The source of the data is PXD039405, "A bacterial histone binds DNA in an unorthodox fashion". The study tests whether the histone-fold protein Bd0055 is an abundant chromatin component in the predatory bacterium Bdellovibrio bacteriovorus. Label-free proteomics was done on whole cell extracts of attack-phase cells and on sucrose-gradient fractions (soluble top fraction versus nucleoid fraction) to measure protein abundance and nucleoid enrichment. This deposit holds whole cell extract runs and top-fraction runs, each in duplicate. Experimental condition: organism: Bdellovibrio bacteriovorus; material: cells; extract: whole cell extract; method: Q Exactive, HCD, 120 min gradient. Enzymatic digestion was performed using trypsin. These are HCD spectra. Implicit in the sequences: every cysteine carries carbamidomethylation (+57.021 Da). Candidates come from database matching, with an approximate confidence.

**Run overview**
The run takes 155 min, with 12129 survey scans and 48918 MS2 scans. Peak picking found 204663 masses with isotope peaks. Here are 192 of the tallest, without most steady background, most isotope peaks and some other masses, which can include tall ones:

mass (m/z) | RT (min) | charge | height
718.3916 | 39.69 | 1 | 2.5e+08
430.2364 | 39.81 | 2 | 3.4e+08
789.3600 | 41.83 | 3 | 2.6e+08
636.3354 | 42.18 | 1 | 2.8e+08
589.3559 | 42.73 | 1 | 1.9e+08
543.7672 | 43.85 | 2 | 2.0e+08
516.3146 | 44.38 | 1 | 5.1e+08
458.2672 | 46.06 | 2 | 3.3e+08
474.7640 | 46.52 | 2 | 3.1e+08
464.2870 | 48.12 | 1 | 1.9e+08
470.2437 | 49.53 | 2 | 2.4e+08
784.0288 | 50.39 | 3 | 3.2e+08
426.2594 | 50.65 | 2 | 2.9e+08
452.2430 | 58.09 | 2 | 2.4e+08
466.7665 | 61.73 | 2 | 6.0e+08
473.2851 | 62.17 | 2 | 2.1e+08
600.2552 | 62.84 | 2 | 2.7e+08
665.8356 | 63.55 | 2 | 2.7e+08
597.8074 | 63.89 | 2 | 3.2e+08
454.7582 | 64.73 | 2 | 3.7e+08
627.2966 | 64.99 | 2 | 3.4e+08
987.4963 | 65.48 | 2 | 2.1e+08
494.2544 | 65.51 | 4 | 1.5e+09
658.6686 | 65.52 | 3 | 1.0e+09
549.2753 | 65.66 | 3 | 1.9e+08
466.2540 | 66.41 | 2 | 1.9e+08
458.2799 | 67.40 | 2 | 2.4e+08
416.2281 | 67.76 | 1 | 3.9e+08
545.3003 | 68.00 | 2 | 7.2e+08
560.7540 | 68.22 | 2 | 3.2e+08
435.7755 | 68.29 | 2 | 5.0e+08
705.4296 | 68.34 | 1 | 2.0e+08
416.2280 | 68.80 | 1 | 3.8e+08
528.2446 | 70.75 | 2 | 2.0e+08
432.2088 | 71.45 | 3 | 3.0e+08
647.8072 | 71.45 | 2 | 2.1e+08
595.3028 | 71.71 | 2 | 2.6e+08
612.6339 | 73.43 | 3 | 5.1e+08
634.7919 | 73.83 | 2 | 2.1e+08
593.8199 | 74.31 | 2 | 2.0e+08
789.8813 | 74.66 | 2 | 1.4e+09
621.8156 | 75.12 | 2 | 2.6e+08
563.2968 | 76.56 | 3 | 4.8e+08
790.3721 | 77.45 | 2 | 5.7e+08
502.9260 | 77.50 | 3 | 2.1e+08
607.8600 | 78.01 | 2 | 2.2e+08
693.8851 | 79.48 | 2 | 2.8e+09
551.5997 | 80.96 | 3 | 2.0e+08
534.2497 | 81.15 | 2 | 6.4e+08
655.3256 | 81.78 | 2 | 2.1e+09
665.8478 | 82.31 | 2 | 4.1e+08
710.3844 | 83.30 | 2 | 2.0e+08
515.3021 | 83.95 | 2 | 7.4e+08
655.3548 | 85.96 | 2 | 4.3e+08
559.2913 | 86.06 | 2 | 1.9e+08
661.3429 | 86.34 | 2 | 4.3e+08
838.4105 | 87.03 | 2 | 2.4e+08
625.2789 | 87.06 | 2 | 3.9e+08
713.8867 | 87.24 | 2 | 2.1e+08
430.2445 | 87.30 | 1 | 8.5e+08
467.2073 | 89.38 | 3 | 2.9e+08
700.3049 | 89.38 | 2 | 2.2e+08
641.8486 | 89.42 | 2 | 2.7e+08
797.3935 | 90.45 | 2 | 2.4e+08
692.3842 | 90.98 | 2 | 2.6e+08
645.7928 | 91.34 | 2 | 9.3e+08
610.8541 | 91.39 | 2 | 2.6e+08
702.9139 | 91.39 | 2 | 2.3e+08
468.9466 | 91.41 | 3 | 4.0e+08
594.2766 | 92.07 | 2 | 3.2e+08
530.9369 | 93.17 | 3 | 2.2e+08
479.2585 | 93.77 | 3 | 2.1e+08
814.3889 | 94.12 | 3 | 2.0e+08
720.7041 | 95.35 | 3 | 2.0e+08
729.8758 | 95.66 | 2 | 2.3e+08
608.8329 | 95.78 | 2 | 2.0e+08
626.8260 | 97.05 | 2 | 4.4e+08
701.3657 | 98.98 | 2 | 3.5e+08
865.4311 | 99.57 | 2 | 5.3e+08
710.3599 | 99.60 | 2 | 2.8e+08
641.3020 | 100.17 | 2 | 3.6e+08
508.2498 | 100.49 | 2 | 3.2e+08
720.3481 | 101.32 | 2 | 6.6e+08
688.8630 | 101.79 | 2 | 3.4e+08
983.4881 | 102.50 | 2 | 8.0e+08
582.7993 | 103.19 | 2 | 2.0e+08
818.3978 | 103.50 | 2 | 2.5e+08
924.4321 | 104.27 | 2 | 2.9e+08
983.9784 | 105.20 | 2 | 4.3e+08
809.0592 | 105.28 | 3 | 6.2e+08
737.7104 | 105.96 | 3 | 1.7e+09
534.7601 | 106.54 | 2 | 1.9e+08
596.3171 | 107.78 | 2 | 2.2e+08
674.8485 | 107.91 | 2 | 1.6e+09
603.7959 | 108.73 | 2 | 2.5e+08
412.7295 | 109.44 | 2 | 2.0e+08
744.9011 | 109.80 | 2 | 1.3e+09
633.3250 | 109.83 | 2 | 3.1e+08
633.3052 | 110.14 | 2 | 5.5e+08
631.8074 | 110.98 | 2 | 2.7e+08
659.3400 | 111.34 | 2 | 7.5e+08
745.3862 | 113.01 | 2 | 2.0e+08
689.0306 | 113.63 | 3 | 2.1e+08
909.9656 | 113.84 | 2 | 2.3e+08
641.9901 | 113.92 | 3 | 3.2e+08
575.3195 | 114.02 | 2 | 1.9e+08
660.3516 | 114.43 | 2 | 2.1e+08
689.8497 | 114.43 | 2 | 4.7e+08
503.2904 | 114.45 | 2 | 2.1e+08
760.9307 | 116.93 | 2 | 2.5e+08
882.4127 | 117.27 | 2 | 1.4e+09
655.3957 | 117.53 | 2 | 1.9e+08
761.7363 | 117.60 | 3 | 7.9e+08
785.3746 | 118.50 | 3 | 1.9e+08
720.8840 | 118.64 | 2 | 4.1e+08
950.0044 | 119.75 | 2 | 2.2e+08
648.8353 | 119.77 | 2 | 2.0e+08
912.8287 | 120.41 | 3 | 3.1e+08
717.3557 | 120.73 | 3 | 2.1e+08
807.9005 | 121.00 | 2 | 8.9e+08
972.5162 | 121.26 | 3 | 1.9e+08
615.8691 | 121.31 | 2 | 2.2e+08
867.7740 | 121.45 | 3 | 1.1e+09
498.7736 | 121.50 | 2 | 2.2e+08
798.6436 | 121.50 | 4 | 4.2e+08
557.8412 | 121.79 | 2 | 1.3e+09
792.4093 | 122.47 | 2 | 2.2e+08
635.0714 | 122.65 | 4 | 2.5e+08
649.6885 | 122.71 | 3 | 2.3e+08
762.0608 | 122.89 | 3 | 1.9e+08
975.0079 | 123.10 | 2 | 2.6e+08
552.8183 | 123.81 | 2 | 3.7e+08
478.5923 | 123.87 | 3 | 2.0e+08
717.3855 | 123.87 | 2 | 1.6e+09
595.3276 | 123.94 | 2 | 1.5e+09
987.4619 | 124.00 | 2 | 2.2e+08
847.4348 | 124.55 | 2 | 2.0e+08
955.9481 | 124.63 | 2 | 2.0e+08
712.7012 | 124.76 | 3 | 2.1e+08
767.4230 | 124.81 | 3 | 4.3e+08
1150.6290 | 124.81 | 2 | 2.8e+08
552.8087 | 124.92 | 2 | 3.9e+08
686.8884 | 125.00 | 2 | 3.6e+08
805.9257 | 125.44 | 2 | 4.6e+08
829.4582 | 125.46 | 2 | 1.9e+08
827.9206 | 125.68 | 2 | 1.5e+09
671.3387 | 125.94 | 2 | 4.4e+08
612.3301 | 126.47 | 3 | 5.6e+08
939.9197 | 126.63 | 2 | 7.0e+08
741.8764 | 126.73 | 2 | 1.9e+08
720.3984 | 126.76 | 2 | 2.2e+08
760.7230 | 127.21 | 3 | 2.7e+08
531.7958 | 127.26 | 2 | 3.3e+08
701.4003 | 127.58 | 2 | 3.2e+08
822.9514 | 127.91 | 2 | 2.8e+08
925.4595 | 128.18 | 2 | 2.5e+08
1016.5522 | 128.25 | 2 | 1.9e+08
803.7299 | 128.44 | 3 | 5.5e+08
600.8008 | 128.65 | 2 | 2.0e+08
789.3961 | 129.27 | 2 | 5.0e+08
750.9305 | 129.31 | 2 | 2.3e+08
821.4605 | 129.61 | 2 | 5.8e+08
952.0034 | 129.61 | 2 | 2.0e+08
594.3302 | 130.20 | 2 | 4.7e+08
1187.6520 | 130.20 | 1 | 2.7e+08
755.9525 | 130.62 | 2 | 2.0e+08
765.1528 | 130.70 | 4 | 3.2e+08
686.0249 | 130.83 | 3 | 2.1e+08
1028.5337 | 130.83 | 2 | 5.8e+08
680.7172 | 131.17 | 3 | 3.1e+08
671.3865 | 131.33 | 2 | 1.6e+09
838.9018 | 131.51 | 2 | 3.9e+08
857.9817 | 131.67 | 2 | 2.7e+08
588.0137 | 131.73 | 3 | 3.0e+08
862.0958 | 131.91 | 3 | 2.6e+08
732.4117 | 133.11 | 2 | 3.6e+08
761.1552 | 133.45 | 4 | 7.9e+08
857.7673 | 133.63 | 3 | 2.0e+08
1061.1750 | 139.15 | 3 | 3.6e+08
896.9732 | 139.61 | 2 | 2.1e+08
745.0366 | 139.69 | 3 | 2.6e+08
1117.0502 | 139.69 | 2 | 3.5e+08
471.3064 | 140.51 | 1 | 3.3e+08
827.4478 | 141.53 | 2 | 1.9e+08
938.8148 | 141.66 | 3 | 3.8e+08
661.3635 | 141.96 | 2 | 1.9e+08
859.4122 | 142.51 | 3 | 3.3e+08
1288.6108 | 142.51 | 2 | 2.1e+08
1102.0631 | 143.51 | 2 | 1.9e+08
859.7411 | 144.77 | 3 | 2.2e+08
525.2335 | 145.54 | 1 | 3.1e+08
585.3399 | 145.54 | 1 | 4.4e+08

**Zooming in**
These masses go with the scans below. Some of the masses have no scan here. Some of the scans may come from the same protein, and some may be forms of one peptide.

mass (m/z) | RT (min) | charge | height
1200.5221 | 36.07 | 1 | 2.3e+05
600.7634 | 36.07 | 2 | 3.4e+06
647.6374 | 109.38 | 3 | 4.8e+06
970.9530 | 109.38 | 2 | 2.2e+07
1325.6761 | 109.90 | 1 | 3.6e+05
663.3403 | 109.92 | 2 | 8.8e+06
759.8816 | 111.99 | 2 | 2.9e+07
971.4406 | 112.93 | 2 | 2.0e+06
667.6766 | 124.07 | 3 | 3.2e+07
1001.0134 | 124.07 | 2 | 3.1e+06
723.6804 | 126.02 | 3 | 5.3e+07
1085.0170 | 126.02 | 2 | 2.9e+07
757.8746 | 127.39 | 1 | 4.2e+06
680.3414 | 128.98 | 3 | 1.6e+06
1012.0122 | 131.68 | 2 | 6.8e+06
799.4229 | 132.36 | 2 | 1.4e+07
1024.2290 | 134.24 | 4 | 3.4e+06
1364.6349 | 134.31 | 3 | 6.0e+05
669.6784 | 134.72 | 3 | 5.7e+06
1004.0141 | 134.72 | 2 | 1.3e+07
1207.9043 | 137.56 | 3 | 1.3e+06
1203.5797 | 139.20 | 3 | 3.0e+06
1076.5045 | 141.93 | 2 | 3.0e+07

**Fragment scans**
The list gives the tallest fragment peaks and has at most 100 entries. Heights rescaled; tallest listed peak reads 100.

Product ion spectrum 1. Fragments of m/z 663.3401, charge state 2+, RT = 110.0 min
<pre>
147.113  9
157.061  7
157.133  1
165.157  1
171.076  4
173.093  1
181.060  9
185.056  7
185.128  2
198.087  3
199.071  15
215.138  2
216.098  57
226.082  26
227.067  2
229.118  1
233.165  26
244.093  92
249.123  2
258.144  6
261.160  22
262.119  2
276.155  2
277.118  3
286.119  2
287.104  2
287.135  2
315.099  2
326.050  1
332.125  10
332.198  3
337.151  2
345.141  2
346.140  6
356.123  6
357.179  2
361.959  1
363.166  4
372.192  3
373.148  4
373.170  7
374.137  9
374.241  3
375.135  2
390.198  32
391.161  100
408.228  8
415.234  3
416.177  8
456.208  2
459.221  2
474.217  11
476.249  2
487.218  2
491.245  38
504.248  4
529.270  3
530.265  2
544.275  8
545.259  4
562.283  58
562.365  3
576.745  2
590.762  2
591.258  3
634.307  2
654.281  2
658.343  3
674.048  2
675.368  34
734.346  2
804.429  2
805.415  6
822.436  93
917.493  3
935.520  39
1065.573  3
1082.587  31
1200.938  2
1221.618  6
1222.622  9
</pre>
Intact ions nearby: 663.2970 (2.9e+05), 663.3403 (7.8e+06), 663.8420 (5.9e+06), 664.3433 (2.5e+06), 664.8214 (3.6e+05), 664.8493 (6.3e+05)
Interpretation: NEFIFIATNEK 99%
Labelled peaks:
- y1 +K, 147.113
- y2 +E, 276.155
- y3 +N, 390.198
- y4 +T, 491.245
- y5 +A, 562.283
- y6 +I, 675.368
- y7 +F, 822.436
- y8 +I, 935.520
- y9 +F, 1082.587
- b2 +NE, 244.093
- b3 +F, 391.161
- b4 +I, 504.248
- y2-18, 258.144
- y3-18, 372.192
- y3-17, 373.170
- y4-17, 474.217
- y5-18, 544.275
- y5-17, 545.259
- y6-17, 658.343
- y7-18, 804.429
- y7-17, 805.415
- b2-18, 226.082
- b2-17, 227.067
- b3-18, 373.148
- b3-17, 374.137
- b4-17, 487.218
- a2, 216.098
- a3, 363.166
- a4, 476.249
- int IA-28, 157.133
- int AT, 173.093
- int IA, 185.128
- int FI-28, 233.165
- int EF-28, 249.123
- int FI, 261.160
- int EF, 277.118
- int ATN, 287.135
- int FIA, 332.198
- int TNE, 345.141
- int IFI, 374.241
- int FIF, 408.228
- int ATNE, 416.177

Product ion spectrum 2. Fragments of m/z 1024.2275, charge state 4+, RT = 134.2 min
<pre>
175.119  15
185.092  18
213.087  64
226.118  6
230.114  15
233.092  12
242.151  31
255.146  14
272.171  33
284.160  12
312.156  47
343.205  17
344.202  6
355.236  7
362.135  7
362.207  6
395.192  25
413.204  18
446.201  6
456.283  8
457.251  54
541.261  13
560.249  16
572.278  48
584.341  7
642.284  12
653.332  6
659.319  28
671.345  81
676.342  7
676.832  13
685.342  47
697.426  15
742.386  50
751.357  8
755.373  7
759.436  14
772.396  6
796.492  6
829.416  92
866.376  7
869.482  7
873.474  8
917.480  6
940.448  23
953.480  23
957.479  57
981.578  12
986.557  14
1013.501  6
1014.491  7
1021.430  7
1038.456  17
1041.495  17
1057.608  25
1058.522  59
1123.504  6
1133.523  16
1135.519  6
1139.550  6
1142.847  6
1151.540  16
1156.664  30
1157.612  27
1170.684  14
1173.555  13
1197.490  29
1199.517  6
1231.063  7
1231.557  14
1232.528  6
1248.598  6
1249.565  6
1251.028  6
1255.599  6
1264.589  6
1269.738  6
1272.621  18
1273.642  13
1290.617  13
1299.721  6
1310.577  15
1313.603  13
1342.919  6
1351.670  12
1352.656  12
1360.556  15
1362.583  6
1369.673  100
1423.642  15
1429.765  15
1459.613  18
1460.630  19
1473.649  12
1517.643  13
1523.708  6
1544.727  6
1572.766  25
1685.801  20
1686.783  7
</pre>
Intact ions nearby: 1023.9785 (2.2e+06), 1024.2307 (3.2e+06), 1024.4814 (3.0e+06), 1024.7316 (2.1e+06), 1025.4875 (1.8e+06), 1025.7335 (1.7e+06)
Interpretation: YSEPSFNNVIITDDN(+0.98)GRQFFDYVPDVTQSAVDNAPR picked at isotope +2 70% / YSEPSFNNVIITDDNGRQFFDYVPDVTQSAVDNAPR picked at isotope +3 10% / YSEPSFNNVIITDDNGRQ(+0.98)FFDYVPDVTQSAVDNAPR picked at isotope +2 5%
The 1 Da shift has two readings: isotope or deamidation.
Labelled peaks, assuming the first:
- y1 +R, 175.119
- y2 +P, 272.171
- y3 +A, 343.205
- y4 +N, 457.251
- y5 +D, 572.278
- y6 +V, 671.345
- y7 +A, 742.386
- y8 +S, 829.416
- y9 +Q, 957.479
- y10 +T, 1058.522
- y11 +V, 1157.612
- y12 +D, 1272.621
- y13 +P, 1369.673
- y13^2, 685.342
- b9, 1038.456
- b10 +I, 1151.540
- b20^2, 1173.555
- b21^2 +D, 1231.063
- y2-17, 255.146
- y6-18, 653.332
- y9-17, 940.448
- y10-17, 1041.495
- y12-17, 1255.599
- y13-18, 1351.670
- y13-17, 1352.656
- y13-18^2, 676.342
- y13-17^2, 676.832
- b2-18, 233.092
- b3-18, 362.135
- b9-17, 1021.430
- b10-18, 1133.523
- int PS, 185.092
- int PD, 213.087
- int TQ, 230.114
- int VPD, 312.156
- int PDVT, 413.204
- int PDVTQ, 541.261
- int PSFNN, 560.249
- int PSFNNV, 659.319
- b21^2 iso1, 1231.557

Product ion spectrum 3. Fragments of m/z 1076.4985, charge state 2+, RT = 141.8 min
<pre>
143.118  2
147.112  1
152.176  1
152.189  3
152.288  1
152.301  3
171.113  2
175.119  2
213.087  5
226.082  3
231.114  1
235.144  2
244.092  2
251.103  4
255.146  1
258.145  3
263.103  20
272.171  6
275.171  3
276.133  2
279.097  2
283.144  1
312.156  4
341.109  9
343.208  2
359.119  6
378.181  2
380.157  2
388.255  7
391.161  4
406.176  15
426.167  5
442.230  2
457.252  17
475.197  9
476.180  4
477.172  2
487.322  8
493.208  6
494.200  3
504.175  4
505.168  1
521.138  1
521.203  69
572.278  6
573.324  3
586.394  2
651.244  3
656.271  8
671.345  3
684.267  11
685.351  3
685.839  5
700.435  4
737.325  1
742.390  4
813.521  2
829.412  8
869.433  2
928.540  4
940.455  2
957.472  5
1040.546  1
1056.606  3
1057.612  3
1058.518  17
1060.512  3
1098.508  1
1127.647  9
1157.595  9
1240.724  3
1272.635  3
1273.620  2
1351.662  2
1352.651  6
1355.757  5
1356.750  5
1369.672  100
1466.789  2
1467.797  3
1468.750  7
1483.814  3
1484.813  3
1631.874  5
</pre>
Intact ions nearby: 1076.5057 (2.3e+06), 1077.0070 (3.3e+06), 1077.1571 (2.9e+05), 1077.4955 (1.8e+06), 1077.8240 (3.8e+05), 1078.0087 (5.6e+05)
Interpretation: (-17.03)-QFFDYVPDVTQSAVDNAPR 99%
Labelled peaks:
- y1 +R, 175.119
- y2 +P, 272.171
- y3 +A, 343.208
- y4 +N, 457.252
- y5 +D, 572.278
- y6 +V, 671.345
- y7 +A, 742.390
- y8 +S, 829.412
- y9 +Q, 957.472
- y10 +T, 1058.518
- y11 +V, 1157.595
- y12 +D, 1272.635
- y13 +P, 1369.672
- y14 +V, 1468.750
- b3 +(-17.03)-QFF, 406.176
- b4 +D, 521.203
- b5 +Y, 684.267
- y2-17, 255.146
- y9-17, 940.455
- y13-18, 1351.662
- y13-17, 1352.651
- b4-17, 504.175
- a2, 231.114
- a3, 378.181
- a4, 493.208
- a5, 656.271
- int AV-28, 143.118
- int AV, 171.113
- int PD, 213.087
- int DY-28, 251.103
- int SAV, 258.145
- int FD, 263.103
- int DY, 279.097
- int VPD, 312.156
- int FDY, 426.167

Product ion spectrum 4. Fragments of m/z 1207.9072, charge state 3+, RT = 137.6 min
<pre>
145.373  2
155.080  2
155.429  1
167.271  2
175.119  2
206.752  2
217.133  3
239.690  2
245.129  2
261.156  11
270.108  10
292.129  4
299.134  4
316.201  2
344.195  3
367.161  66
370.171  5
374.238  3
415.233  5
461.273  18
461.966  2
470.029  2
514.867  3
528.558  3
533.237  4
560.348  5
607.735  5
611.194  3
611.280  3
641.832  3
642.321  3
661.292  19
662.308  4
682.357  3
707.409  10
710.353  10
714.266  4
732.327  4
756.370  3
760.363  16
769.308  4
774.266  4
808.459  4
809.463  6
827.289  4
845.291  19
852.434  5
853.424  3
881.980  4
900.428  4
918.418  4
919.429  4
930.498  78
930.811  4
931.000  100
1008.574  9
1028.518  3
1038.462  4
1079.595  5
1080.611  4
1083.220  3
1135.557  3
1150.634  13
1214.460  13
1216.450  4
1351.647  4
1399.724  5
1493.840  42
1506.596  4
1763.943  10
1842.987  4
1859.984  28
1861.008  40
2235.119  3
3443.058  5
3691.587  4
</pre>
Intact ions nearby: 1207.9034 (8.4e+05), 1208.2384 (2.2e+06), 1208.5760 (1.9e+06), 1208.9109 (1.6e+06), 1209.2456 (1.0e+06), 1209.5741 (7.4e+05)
Interpretation: MGGSMM(+15.99)YAPSNAYQVGTPPGDPFVAASLTFVSLNK 35% / MGGSM(+15.99)MYAPSNAYQVGTPPGDPFVAASLTFVSLNK 30% / M(+15.99)GGSMMYAPSNAYQVGTPPGDPFVAASLTFVSLNK 25%
The doubt is over which residue is modified.
Labelled peaks, assuming the first:
- y2 +NK, 261.156
- y3 +L, 374.238
- y4 +S, 461.273
- y5 +V, 560.348
- y6 +F, 707.409
- y7 +T, 808.459
- y9 +SL, 1008.574
- y10 +A, 1079.595
- y11 +A, 1150.634
- y14 +PFV, 1493.840
- y17^2 +PGD, 881.980
- y18 +P, 1859.984
- y18^2, 930.498
- b6, 611.194
- b7 +Y, 774.266
- b8 +A, 845.291
- b12, 1214.460
- y18-17, 1842.987
- b8-18, 827.289
- int PGD, 270.108
- int PSN, 299.134
- int PFV, 344.195
- int PPGD, 367.161
- int APSN, 370.171
- int PFVA, 415.233
- int PSNAY, 533.237
- int PPGDPF, 611.280
- int PSNAYQ, 661.292
- y18^2 iso1, 931.000

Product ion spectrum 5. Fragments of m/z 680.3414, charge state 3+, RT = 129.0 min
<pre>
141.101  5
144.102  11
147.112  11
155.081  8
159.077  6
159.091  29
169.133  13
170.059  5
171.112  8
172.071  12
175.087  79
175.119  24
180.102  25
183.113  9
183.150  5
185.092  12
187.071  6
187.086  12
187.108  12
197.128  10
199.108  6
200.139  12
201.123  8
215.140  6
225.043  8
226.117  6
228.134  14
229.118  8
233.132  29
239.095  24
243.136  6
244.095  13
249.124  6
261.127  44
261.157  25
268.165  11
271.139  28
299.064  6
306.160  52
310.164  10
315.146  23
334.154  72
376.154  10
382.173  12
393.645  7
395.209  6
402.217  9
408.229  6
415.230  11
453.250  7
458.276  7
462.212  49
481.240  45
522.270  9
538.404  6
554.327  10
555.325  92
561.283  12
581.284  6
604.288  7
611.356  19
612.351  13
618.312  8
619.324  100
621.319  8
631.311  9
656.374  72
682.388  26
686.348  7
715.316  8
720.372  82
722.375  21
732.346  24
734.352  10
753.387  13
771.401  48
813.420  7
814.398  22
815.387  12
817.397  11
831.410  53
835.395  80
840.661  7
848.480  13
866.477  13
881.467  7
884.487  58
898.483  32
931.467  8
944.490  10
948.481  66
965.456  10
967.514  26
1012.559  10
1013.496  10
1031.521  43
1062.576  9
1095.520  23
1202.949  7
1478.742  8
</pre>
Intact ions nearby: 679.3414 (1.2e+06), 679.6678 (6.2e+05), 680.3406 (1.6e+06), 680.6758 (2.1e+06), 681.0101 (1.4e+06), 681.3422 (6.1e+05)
Interpretation: FWQVGNVLM(+15.99)LDTPTM(+15.99)VR 99%
Labelled peaks:
- y1 +R, 175.119
- y4 +TM(+15.99)V, 522.270
- y5 +P, 619.324
- y5^2, 310.164
- y6 +T, 720.372
- y7 +D, 835.395
- y8 +L, 948.481
- y9 +M(+15.99), 1095.520
- y13, 1478.742
- b2 +FW, 334.154
- b3 +Q, 462.212
- b4 +V, 561.283
- b5 +G, 618.312
- b6 +N, 732.346
- b7 +V, 831.410
- b8 +L, 944.490
- y5-64, 555.325
- y6-64, 656.374
- y7-64, 771.401
- y7-18, 817.397
- y8-64, 884.487
- y8-17, 931.467
- y9-64, 1031.521
- b6-17, 715.316
- b7-17, 814.398
- a2, 306.160
- int VGN, 271.139
- int M(+15.99)LD, 376.154
- immonium W, 159.091

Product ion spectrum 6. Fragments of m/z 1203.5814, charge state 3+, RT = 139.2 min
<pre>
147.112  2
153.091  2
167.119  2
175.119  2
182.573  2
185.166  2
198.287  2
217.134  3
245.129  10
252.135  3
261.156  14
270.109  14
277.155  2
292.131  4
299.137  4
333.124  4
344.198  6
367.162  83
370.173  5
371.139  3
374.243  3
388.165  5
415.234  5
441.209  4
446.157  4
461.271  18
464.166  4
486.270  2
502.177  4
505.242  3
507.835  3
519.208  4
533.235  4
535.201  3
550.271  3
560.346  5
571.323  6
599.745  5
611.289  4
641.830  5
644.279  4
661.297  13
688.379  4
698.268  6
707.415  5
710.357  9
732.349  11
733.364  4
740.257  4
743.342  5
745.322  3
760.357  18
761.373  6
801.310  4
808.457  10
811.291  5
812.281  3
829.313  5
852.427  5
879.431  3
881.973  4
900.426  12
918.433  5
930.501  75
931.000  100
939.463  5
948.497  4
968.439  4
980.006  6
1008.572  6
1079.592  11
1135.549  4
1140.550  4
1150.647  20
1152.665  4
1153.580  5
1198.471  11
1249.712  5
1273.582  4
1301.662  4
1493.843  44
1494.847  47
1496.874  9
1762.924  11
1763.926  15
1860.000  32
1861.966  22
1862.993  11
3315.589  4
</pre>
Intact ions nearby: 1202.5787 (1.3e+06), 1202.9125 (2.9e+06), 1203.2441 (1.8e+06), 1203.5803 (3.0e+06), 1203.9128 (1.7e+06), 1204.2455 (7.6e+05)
Interpretation: MGGSMMYAPSNAYQVGTPPGDPFVAASLTFVSLNK picked at isotope +3 98%
Labelled peaks:
- y1 +K, 147.112
- y2 +N, 261.156
- y3 +L, 374.243
- y4 +S, 461.271
- y5 +V, 560.346
- y6 +F, 707.415
- y7 +T, 808.457
- y9 +SL, 1008.572
- y10 +A, 1079.592
- y11 +A, 1150.647
- y12 +V, 1249.712
- y14 +PF, 1493.843
- y17 +PGD, 1762.924
- y17^2, 881.973
- y18 +P, 1860.000
- y18^2, 930.501
- b4, 333.124
- b5 +M, 464.166
- b8 +MYA, 829.313
- b12, 1198.471
- b5-18, 446.157
- b7-18, 740.257
- b8-18, 811.291
- a8, 801.310
- int PPG, 252.135
- int PGD, 270.109
- int PSN, 299.137
- int PFV, 344.198
- int PPGD, 367.162
- int APSN, 370.173
- int PFVA, 415.234
- int PFVAA, 486.270
- int PSNAY, 533.235
- int PSNAYQ, 661.297
- y18^2 iso1, 931.000
- y14 iso1, 1494.847
- y17 iso1, 1763.926

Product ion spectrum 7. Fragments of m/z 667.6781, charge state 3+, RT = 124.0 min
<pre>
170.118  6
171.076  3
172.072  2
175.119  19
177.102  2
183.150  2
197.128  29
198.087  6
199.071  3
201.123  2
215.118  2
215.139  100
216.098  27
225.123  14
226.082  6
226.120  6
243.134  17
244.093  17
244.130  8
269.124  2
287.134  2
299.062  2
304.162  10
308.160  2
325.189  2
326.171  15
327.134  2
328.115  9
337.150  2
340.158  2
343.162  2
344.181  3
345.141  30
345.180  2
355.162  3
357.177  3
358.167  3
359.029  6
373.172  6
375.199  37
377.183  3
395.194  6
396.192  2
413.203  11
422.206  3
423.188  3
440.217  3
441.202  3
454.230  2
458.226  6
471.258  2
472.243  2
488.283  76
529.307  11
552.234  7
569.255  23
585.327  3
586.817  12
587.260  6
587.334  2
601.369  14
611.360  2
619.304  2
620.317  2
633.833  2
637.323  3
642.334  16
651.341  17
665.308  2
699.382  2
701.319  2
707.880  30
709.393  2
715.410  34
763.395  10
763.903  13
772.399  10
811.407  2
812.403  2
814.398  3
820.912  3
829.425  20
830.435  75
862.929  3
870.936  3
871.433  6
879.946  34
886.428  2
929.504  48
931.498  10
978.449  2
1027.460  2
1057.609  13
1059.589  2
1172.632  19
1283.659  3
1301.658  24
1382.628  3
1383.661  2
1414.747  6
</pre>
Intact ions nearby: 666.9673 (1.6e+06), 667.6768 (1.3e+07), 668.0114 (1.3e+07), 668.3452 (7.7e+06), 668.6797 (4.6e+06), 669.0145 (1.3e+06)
Interpretation: EITNEIEDKVDNILAER 99%
Labelled peaks:
- y1 +R, 175.119
- y2 +E, 304.162
- y3 +A, 375.199
- y4 +L, 488.283
- y5 +I, 601.369
- y6 +N, 715.410
- y7 +D, 830.435
- y8 +V, 929.504
- y9 +K, 1057.609
- y9^2, 529.307
- y10 +D, 1172.632
- y10^2, 586.817
- y11 +E, 1301.658
- y11^2, 651.341
- y12 +I, 1414.747
- y12^2, 707.880
- y13^2 +E, 772.399
- y14^2 +N, 829.425
- y15^2 +T, 879.946
- b2 +EI, 243.134
- b3 +T, 344.181
- b4 +N, 458.226
- b5 +E, 587.260
- y2-17, 287.134
- y3-17, 358.167
- y4-17, 471.258
- y11-18, 1283.659
- y11-18^2, 642.334
- y13-18^2, 763.395
- y14-17^2, 820.912
- y15-18^2, 870.936
- y15-17^2, 871.433
- b2-18, 225.123
- b3-18, 326.171
- b4-18, 440.217
- b4-17, 441.202
- b5-18, 569.255
- b12-18, 1382.628
- a2, 215.139
- int TN-18, 198.087
- int TN, 216.098
- int NE-18, 226.082
- int NE, 244.093
- int DK, 244.130
- int DNI, 343.162
- int TNE, 345.141
- int EDK-18, 355.162
- int NEI, 357.177
- int EDK, 373.172
- int EDKV, 472.243
- y13-18^2 iso1, 763.903

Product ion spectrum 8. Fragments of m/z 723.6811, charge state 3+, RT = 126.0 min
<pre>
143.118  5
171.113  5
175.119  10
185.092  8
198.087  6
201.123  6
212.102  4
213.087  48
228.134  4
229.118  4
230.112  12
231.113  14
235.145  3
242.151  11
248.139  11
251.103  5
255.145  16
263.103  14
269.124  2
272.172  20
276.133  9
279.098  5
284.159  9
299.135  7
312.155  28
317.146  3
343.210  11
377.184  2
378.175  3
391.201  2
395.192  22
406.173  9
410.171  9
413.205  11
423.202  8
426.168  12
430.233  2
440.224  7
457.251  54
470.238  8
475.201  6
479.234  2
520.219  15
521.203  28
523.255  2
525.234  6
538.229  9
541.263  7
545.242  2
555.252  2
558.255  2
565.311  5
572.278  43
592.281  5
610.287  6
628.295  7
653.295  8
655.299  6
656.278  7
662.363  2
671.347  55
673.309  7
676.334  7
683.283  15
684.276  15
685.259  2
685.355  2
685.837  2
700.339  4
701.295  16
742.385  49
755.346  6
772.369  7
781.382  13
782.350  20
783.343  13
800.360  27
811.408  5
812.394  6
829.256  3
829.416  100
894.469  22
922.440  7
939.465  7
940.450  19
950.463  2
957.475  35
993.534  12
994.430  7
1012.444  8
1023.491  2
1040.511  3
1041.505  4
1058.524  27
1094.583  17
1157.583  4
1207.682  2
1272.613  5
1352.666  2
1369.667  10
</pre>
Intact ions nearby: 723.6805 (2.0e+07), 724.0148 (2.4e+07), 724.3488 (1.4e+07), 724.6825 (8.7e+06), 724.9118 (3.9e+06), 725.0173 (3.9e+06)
Compared with scan 3, this peptide measures about 17.04 Da heavier. Shared peaks include scan 3's y6, y7, y8, y9, y10, y11, y12 and y13. Moved by the same mass: that scan's b4 to 538.229, b5 to 701.295.
Interpretation: QFFDYVPDVTQSAVDNAPR 99%
Labelled peaks:
- y1 +R, 175.119
- y2 +P, 272.172
- y3 +A, 343.210
- y4 +N, 457.251
- y5 +D, 572.278
- y6 +V, 671.347
- y7 +A, 742.385
- y8 +S, 829.416
- y9 +Q, 957.475
- y10 +T, 1058.524
- y11 +V, 1157.583
- y12 +D, 1272.613
- y13 +P, 1369.667
- b2 +QF, 276.133
- b3 +F, 423.202
- b4 +D, 538.229
- b5 +Y, 701.295
- b6 +V, 800.360
- b8 +PD, 1012.444
- y2-17, 255.145
- y4-17, 440.224
- y5-17, 555.252
- y8-18, 811.408
- y8-17, 812.394
- y9-18, 939.465
- y9-17, 940.450
- y9-18^2, 470.238
- y10-18, 1040.511
- y10-17, 1041.505
- y12-17^2, 628.295
- y13-18^2, 676.334
- b3-17, 406.173
- b4-18, 520.219
- b4-17, 521.203
- b5-18, 683.283
- b6-18, 782.350
- b8-18, 994.430
- a2, 248.139
- a6, 772.369
- int AV-28, 143.118
- int AV, 171.113
- int PD-28, 185.092
- int VT, 201.123
- int TQ-18, 212.102
- int PD, 213.087
- int TQ, 230.112
- int DY-28, 251.103
- int FD, 263.103
- int DY, 279.098
- int TQS-18, 299.135
- int VPD, 312.155
- int TQS, 317.146
- int FFD, 410.171
- int PDVT, 413.205
- int FDY, 426.168
- int FDYV, 525.234
- int PDVTQ, 541.263

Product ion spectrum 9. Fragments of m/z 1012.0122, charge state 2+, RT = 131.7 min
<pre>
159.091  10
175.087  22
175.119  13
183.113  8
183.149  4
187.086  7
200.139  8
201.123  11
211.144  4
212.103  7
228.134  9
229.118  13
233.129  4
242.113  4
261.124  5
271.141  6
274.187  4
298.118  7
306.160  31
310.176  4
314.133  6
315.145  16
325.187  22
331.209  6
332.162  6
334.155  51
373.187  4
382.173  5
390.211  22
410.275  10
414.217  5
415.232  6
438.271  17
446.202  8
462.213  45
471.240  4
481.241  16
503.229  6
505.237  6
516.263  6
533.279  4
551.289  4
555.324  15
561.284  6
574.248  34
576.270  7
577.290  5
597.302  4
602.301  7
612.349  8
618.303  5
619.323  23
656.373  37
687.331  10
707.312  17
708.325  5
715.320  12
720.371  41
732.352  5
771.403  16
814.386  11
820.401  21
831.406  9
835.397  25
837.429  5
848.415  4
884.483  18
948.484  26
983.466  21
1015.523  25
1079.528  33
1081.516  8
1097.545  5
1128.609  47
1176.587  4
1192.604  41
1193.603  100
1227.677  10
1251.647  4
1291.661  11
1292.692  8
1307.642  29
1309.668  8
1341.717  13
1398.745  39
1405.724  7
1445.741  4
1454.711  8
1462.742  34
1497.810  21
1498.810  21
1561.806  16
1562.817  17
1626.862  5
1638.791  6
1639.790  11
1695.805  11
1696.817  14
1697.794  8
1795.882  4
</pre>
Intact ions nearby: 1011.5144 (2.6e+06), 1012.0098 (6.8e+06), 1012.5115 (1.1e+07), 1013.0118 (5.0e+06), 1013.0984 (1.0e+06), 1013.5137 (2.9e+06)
Against scan 5, this peptide measures about 15.99 Da lighter. Shared peaks include that scan's b5, b6, b7, y1, y5, y6, y7 and y8. Shifted by that mass: that scan's y9 to 1079.528, y13 to 1462.742.
Interpretation: FWQVGNVLMLDTPTM(+15.99)VR 99%
Labelled peaks:
- y1 +R, 175.119
- y2 +V, 274.187
- y5 +PTM(+15.99), 619.323
- y6 +T, 720.371
- y7 +D, 835.397
- y8 +L, 948.484
- y9 +M, 1079.528
- y10 +L, 1192.604
- y11 +V, 1291.661
- y12 +N, 1405.724
- y13 +G, 1462.742
- y14 +V, 1561.806
- b2 +FW, 334.155
- b3 +Q, 462.213
- b4 +V, 561.284
- b5 +G, 618.303
- b6 +N, 732.352
- b7 +V, 831.406
- y4-17, 505.237
- y5-64, 555.324
- y5-17, 602.301
- y6-64, 656.373
- y7-64, 771.403
- y8-64, 884.483
- y9-64, 1015.523
- y10-64, 1128.609
- y11-64, 1227.677
- y12-64, 1341.717
- y13-64, 1398.745
- y14-64, 1497.810
- b6-17, 715.320
- b7-17, 814.386
- a2, 306.160
- int VGN, 271.141
- int DTP, 314.133
- immonium W, 159.091
- y14-64 iso1, 1498.810
- y14 iso1, 1562.817

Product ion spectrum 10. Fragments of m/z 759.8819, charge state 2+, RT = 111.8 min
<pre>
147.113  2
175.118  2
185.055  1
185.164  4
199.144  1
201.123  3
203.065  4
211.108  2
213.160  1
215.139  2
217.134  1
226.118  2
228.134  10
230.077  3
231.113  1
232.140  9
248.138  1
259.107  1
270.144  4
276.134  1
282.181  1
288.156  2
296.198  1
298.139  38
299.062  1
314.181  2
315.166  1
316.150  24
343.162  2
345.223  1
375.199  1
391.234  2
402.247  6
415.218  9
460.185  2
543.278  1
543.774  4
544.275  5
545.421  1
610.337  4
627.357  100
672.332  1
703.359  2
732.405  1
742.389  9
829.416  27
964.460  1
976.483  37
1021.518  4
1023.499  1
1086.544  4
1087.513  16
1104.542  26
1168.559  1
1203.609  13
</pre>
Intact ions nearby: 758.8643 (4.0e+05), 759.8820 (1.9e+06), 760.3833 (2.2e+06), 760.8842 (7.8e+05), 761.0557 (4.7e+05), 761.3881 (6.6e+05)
Interpretation: DSIVQFSDPQGLGR 99%
Labelled peaks:
- y1 +R, 175.118
- y2 +G, 232.140
- y3 +L, 345.223
- y4 +G, 402.247
- y6 +PQ, 627.357
- y7 +D, 742.389
- y8 +S, 829.416
- y9 +F, 976.483
- y10 +Q, 1104.542
- y11 +V, 1203.609
- b2 +DS, 203.065
- b3 +I, 316.150
- b4 +V, 415.218
- b5 +Q, 543.278
- y10-17, 1087.513
- y10-18^2, 543.774
- b2-18, 185.055
- b3-18, 298.139
- b6-18, 672.332
- a3, 288.156
- int IV-28, 185.164
- int SI, 201.123
- int IV, 213.160
- int PQ, 226.118
- int VQ, 228.134
- int QF-28, 248.138
- int QF, 276.134
- int VQF, 375.199
- y10-18^2 iso1, 544.275

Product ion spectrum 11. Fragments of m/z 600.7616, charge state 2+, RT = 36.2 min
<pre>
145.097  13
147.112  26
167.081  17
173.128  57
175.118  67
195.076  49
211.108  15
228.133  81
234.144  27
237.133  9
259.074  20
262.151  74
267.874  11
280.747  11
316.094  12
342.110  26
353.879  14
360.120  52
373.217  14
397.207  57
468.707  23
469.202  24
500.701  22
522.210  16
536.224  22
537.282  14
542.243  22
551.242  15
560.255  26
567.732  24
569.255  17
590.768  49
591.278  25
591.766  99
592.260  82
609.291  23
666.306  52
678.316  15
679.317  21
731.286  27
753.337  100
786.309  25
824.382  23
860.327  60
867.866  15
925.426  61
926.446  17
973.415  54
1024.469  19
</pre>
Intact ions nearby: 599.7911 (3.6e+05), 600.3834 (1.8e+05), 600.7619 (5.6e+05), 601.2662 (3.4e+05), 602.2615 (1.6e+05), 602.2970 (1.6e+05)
Interpretation: QM(+15.99)TASGPDYSK 99%
Labelled peaks:
- y1 +K, 147.112
- y2 +S, 234.144
- y3 +Y, 397.207
- y5 +PD, 609.291
- y6 +G, 666.306
- y7 +S, 753.337
- y8 +A, 824.382
- y9 +T, 925.426
- y5-18, 591.278
- b2-17, 259.074
- b3-17, 360.120
- b8-18, 786.309
- p-18^2, 591.766

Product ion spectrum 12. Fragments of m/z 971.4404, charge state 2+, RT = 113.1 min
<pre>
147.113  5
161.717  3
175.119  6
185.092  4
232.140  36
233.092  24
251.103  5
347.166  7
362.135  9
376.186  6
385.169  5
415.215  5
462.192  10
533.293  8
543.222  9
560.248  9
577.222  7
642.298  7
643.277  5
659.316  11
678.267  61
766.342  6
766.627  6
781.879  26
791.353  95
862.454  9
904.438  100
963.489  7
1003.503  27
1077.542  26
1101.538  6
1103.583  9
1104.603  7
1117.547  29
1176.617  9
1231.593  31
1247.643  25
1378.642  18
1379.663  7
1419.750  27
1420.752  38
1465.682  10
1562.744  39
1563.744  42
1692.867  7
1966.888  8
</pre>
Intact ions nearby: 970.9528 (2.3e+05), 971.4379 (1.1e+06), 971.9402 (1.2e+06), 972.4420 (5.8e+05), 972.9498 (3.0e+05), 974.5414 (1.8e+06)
Interpretation: YSEPSFNNVIITDDN(+0.98)GR 99%
Labelled peaks:
- y1 +R, 175.119
- y2 +G, 232.140
- y3 +N(+0.98), 347.166
- y4 +D, 462.192
- y5 +D, 577.222
- y6 +T, 678.267
- y7 +I, 791.353
- y8 +I, 904.438
- y9 +V, 1003.503
- y10 +N, 1117.547
- y11 +N, 1231.593
- y12 +F, 1378.642
- y13 +S, 1465.682
- y14 +P, 1562.744
- y14^2, 781.879
- b2 +YS, 251.103
- b2-18, 233.092
- b3-18, 362.135
- int PS, 185.092
- int PSFNN, 560.248
- int PSFNNV, 659.316
- y14 iso1, 1563.744

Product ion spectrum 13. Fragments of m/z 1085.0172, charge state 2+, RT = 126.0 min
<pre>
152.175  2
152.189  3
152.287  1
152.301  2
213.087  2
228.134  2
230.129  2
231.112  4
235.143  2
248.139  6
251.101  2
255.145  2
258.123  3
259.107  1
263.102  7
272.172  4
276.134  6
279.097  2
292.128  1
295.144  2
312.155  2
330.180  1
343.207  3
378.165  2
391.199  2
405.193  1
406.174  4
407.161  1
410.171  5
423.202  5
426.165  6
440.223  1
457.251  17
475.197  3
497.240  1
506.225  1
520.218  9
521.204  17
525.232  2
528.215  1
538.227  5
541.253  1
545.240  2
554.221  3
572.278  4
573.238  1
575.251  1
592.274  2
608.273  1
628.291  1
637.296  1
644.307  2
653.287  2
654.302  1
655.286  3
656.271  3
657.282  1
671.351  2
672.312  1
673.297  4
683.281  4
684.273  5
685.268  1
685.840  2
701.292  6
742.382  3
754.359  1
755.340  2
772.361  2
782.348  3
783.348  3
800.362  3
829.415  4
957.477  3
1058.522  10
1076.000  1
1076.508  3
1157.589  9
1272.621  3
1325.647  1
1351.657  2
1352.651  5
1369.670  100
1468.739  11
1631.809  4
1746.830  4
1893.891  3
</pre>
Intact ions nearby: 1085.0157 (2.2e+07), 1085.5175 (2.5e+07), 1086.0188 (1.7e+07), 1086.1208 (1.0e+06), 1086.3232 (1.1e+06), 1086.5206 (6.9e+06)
Same neutral mass as scan 8, in a different charge state and at about the same time. The peaks in common include scan 8's y6, y7, y8, y9, y10, y11, y12 and y13.
Interpretation: QFFDYVPDVTQSAVDNAPR 99%
Labelled peaks:
- y2 +PR, 272.172
- y3 +A, 343.207
- y4 +N, 457.251
- y5 +D, 572.278
- y6 +V, 671.351
- y7 +A, 742.382
- y8 +S, 829.415
- y9 +Q, 957.477
- y10 +T, 1058.522
- y11 +V, 1157.589
- y12 +D, 1272.621
- y13 +P, 1369.670
- y14 +V, 1468.739
- y15 +Y, 1631.809
- y16 +D, 1746.830
- y17 +F, 1893.891
- b2 +QF, 276.134
- b3 +F, 423.202
- b4 +D, 538.227
- b5 +Y, 701.292
- b6 +V, 800.362
- y2-17, 255.145
- y4-17, 440.223
- y13-18, 1351.657
- y13-17, 1352.651
- b2-18, 258.123
- b2-17, 259.107
- b3-18, 405.193
- b3-17, 406.174
- b4-18, 520.218
- b4-17, 521.204
- b5-18, 683.281
- b5-17, 684.273
- b6-18, 782.348
- a2, 248.139
- a5, 673.297
- a6, 772.361
- p-18^2, 1076.000
- p-17^2, 1076.508
- int PD, 213.087
- int DY-28, 251.101
- int FD, 263.102
- int DY, 279.097
- int FF, 295.144
- int VPD, 312.155
- int DYV, 378.165
- int FFD, 410.171
- int FDY, 426.165
- int FDYV, 525.232
- int FFDY, 573.238
- int PDVTQS, 628.291

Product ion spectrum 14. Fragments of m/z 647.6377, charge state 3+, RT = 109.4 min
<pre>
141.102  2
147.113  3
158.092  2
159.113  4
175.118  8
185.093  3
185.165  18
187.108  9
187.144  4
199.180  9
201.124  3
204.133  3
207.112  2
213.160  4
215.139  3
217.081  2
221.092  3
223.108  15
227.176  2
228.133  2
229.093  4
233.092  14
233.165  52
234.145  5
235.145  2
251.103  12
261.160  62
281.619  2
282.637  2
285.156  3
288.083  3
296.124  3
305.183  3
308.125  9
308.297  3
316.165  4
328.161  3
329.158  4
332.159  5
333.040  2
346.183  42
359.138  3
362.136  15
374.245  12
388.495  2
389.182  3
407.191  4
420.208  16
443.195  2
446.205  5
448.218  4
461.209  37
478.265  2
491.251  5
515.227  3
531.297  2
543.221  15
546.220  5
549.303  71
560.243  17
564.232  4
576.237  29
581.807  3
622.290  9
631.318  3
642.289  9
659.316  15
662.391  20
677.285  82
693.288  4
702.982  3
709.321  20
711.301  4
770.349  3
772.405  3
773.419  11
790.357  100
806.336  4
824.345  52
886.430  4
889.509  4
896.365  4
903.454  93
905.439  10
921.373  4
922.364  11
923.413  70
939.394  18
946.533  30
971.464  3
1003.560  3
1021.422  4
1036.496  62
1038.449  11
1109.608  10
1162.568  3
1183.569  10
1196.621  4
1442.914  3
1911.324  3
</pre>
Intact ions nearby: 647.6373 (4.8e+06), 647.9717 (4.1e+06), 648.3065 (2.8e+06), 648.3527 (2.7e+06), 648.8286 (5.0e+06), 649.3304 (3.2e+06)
Relative to scan 12, the neutral mass is about 0.97 Da lighter. Shared peaks include that scan's b2 and y1. Moved by the same mass: that scan's y3 to 346.183, y4 to 461.209, y5 to 576.237, y6 to 677.285, y8 to 903.454.
Interpretation: YSEPSFNNVIITDDNGR 99%
Labelled peaks:
- y1 +R, 175.118
- y3 +NG, 346.183
- y4 +D, 461.209
- y5 +D, 576.237
- y6 +T, 677.285
- y7 +I, 790.357
- y8 +I, 903.454
- b2 +YS, 251.103
- b5 +EPS, 564.232
- b6 +F, 711.301
- b8 +NN, 939.394
- b9 +V, 1038.449
- y1-17, 158.092
- y3-17, 329.158
- y4-18, 443.195
- y8-17, 886.430
- b2-18, 233.092
- b3-18, 362.136
- b5-18, 546.220
- b6-18, 693.288
- b8-18, 921.373
- b8-17, 922.364
- b9-17, 1021.422
- a2, 223.108
- int PS, 185.093
- int VI-28, 185.165
- int IT-28, 187.144
- int II-28, 199.180
- int VI, 213.160
- int IT, 215.139
- int SE, 217.081
- int II, 227.176
- int NN, 229.093
- int NNV, 328.161
- int PSF, 332.159
- int PSFN, 446.205
- int PSFNN, 560.243
- int PSFNNV, 659.316

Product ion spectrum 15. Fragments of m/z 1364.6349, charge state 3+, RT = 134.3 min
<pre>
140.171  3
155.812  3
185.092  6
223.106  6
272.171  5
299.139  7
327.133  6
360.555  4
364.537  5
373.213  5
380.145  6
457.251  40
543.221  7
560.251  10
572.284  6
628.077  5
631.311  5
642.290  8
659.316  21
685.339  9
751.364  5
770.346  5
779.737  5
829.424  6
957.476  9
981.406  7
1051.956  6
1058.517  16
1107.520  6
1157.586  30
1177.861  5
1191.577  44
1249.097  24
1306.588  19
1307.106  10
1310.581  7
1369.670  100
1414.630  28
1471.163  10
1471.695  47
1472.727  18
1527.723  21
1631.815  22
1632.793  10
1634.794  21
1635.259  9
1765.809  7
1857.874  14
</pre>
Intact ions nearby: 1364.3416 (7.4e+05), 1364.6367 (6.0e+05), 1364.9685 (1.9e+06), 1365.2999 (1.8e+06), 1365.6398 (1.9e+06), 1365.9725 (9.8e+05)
Relative to scan 8, the neutral mass is about 1922.86 Da heavier. Shared peaks include that scan's y2, y4, y5, y8, y9, y10, y11 and y13.
Interpretation: YSEPSFNNVIITDDN(+0.98)GRQFFDYVPDVTQSAVDNAPR 90%
Labelled peaks:
- y2 +PR, 272.171
- y4 +NA, 457.251
- y5 +D, 572.284
- y8 +SAV, 829.424
- y9 +Q, 957.476
- y10 +T, 1058.517
- y11 +V, 1157.586
- y13 +PD, 1369.670
- y13^2, 685.339
- y15 +YV, 1631.815
- y21^2, 1191.577
- y22^2 +N(+0.98), 1249.097
- y23^2 +D, 1306.588
- y25^2 +TD, 1414.630
- y26^2 +I, 1471.163
- y27^2 +I, 1527.723
- b3 +YSE, 380.145
- a2, 223.106
- int PS, 185.092
- int PSFNNV, 659.316

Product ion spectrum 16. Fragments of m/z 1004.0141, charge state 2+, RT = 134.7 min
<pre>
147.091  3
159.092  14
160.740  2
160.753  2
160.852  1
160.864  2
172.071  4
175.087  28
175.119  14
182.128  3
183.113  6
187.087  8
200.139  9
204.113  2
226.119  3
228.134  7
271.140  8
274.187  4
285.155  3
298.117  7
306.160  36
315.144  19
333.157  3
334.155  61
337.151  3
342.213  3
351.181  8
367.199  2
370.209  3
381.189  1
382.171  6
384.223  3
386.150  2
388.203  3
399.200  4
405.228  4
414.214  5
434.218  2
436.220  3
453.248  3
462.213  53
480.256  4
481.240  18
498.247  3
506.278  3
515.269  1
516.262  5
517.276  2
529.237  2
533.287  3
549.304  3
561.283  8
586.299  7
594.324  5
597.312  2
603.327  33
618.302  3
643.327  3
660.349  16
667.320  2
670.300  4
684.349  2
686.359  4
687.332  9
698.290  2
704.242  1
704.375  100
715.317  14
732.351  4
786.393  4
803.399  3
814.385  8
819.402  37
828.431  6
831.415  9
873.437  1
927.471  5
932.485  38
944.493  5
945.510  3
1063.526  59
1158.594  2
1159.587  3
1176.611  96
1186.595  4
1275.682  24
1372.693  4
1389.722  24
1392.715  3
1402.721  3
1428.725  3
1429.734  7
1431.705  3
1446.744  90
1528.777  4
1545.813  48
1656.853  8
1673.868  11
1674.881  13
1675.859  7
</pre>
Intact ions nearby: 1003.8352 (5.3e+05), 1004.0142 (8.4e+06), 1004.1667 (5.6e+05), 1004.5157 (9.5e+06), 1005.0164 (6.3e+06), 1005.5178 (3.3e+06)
Compared with scan 9, this peptide measures about 16.00 Da lighter. Recurring here: that scan's b2, b3, b4, b5, b6, b7, y1 and y2. Moved by the same mass: that scan's y5 to 603.327, y6 to 704.375, y7 to 819.402, y8 to 932.485, y9 to 1063.526.
Interpretation: FWQVGNVLMLDTPTMVR 99%
Labelled peaks:
- y1 +R, 175.119
- y2 +V, 274.187
- y3 +M, 405.228
- y4 +T, 506.278
- y5 +P, 603.327
- y6 +T, 704.375
- y7 +D, 819.402
- y8 +L, 932.485
- y9 +M, 1063.526
- y10 +L, 1176.611
- y11 +V, 1275.682
- y12 +N, 1389.722
- y13 +G, 1446.744
- y14 +V, 1545.813
- y15 +Q, 1673.868
- b2 +FW, 334.155
- b3 +Q, 462.213
- b4 +V, 561.283
- b5 +G, 618.302
- b6 +N, 732.351
- b7 +V, 831.415
- b8 +L, 944.493
- y3-17, 388.203
- y5-17, 586.299
- y6-18, 686.359
- y10-18, 1158.594
- y10-17, 1159.587
- y12-17, 1372.693
- y13-18, 1428.725
- y14-17, 1528.777
- y15-17, 1656.853
- y15-18^2, 828.431
- b6-17, 715.317
- b7-17, 814.385
- b8-17, 927.471
- a2, 306.160
- a3, 434.218
- a4, 533.287
- int GN, 172.071
- int QV-28, 200.139
- int QV, 228.134
- int VGN, 271.140
- int QVG, 285.155
- int WQ, 315.144
- int VGNV, 370.209
- int GNVL, 384.223
- int QVGN, 399.200
- int WQV, 414.214
- immonium W, 159.092
- y15 iso1, 1674.881

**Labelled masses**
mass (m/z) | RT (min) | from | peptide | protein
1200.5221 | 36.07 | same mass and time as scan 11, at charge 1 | QM(+15.99)TASGPDYSK | Prepilin-type N-terminal cleavage/methylation domain-containing protein (Q6MJP6)
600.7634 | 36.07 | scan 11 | QM(+15.99)TASGPDYSK | Prepilin-type N-terminal cleavage/methylation domain-containing protein (Q6MJP6)
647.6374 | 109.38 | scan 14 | YSEPSFNNVIITDDNGR | Prepilin-type N-terminal cleavage/methylation domain-containing protein (Q6MJP6)
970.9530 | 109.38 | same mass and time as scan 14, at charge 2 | YSEPSFNNVIITDDNGR | Prepilin-type N-terminal cleavage/methylation domain-containing protein (Q6MJP6)
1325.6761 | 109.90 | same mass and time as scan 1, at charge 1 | NEFIFIATNEK | Prepilin-type N-terminal cleavage/methylation domain-containing protein (Q6MJP6)
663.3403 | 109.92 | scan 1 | NEFIFIATNEK | Prepilin-type N-terminal cleavage/methylation domain-containing protein (Q6MJP6)
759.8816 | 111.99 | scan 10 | DSIVQFSDPQGLGR | Prepilin-type N-terminal cleavage/methylation domain-containing protein (Q6MJP6)
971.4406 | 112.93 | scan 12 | YSEPSFNNVIITDDN(+0.98)GR | Prepilin-type N-terminal cleavage/methylation domain-containing protein (Q6MJP6)
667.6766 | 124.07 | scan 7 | EITNEIEDKVDNILAER | Prepilin-type N-terminal cleavage/methylation domain-containing protein (Q6MJP6)
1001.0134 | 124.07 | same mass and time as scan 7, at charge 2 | EITNEIEDKVDNILAER | Prepilin-type N-terminal cleavage/methylation domain-containing protein (Q6MJP6)
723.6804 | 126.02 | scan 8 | QFFDYVPDVTQSAVDNAPR | Prepilin-type N-terminal cleavage/methylation domain-containing protein (Q6MJP6)
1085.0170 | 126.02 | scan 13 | QFFDYVPDVTQSAVDNAPR | Prepilin-type N-terminal cleavage/methylation domain-containing protein (Q6MJP6)
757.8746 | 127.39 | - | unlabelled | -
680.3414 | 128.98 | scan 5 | FWQVGNVLM(+15.99)LDTPTM(+15.99)VR | Prepilin-type N-terminal cleavage/methylation domain-containing protein (Q6MJP6)
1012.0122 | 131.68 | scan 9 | FWQVGNVLMLDTPTM(+15.99)VR | Prepilin-type N-terminal cleavage/methylation domain-containing protein (Q6MJP6)
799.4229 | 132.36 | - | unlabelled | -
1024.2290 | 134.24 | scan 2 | YSEPSFNNVIITDDN(+0.98)GRQFFDYVPDVTQSAVDNAPR picked at isotope +2 (uncertain) | Prepilin-type N-terminal cleavage/methylation domain-containing protein (Q6MJP6)
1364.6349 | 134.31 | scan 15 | YSEPSFNNVIITDDN(+0.98)GRQFFDYVPDVTQSAVDNAPR | Prepilin-type N-terminal cleavage/methylation domain-containing protein (Q6MJP6)
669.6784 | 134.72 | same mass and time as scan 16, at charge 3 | FWQVGNVLMLDTPTMVR | Prepilin-type N-terminal cleavage/methylation domain-containing protein (Q6MJP6)
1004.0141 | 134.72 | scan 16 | FWQVGNVLMLDTPTMVR | Prepilin-type N-terminal cleavage/methylation domain-containing protein (Q6MJP6)
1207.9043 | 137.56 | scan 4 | MGGSMM(+15.99)YAPSNAYQVGTPPGDPFVAASLTFVSLNK (site uncertain) | Prepilin-type N-terminal cleavage/methylation domain-containing protein (Q6MJP6)
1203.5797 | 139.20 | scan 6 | MGGSMMYAPSNAYQVGTPPGDPFVAASLTFVSLNK picked at isotope +3 | Prepilin-type N-terminal cleavage/methylation domain-containing protein (Q6MJP6)
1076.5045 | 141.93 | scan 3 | (-17.03)-QFFDYVPDVTQSAVDNAPR | Prepilin-type N-terminal cleavage/methylation domain-containing protein (Q6MJP6)

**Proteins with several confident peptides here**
- Scans 1, 2, 3, 4, 5, 6, 7, 8, 9, 10, 11, 12, 13, 14, 15 and 16: 9 peptides of Prepilin-type N-terminal cleavage/methylation domain-containing protein (Bd2724, Q6MJP6). These scans cover residues 41-57, 65-100 and 110-197 of its 325 residues.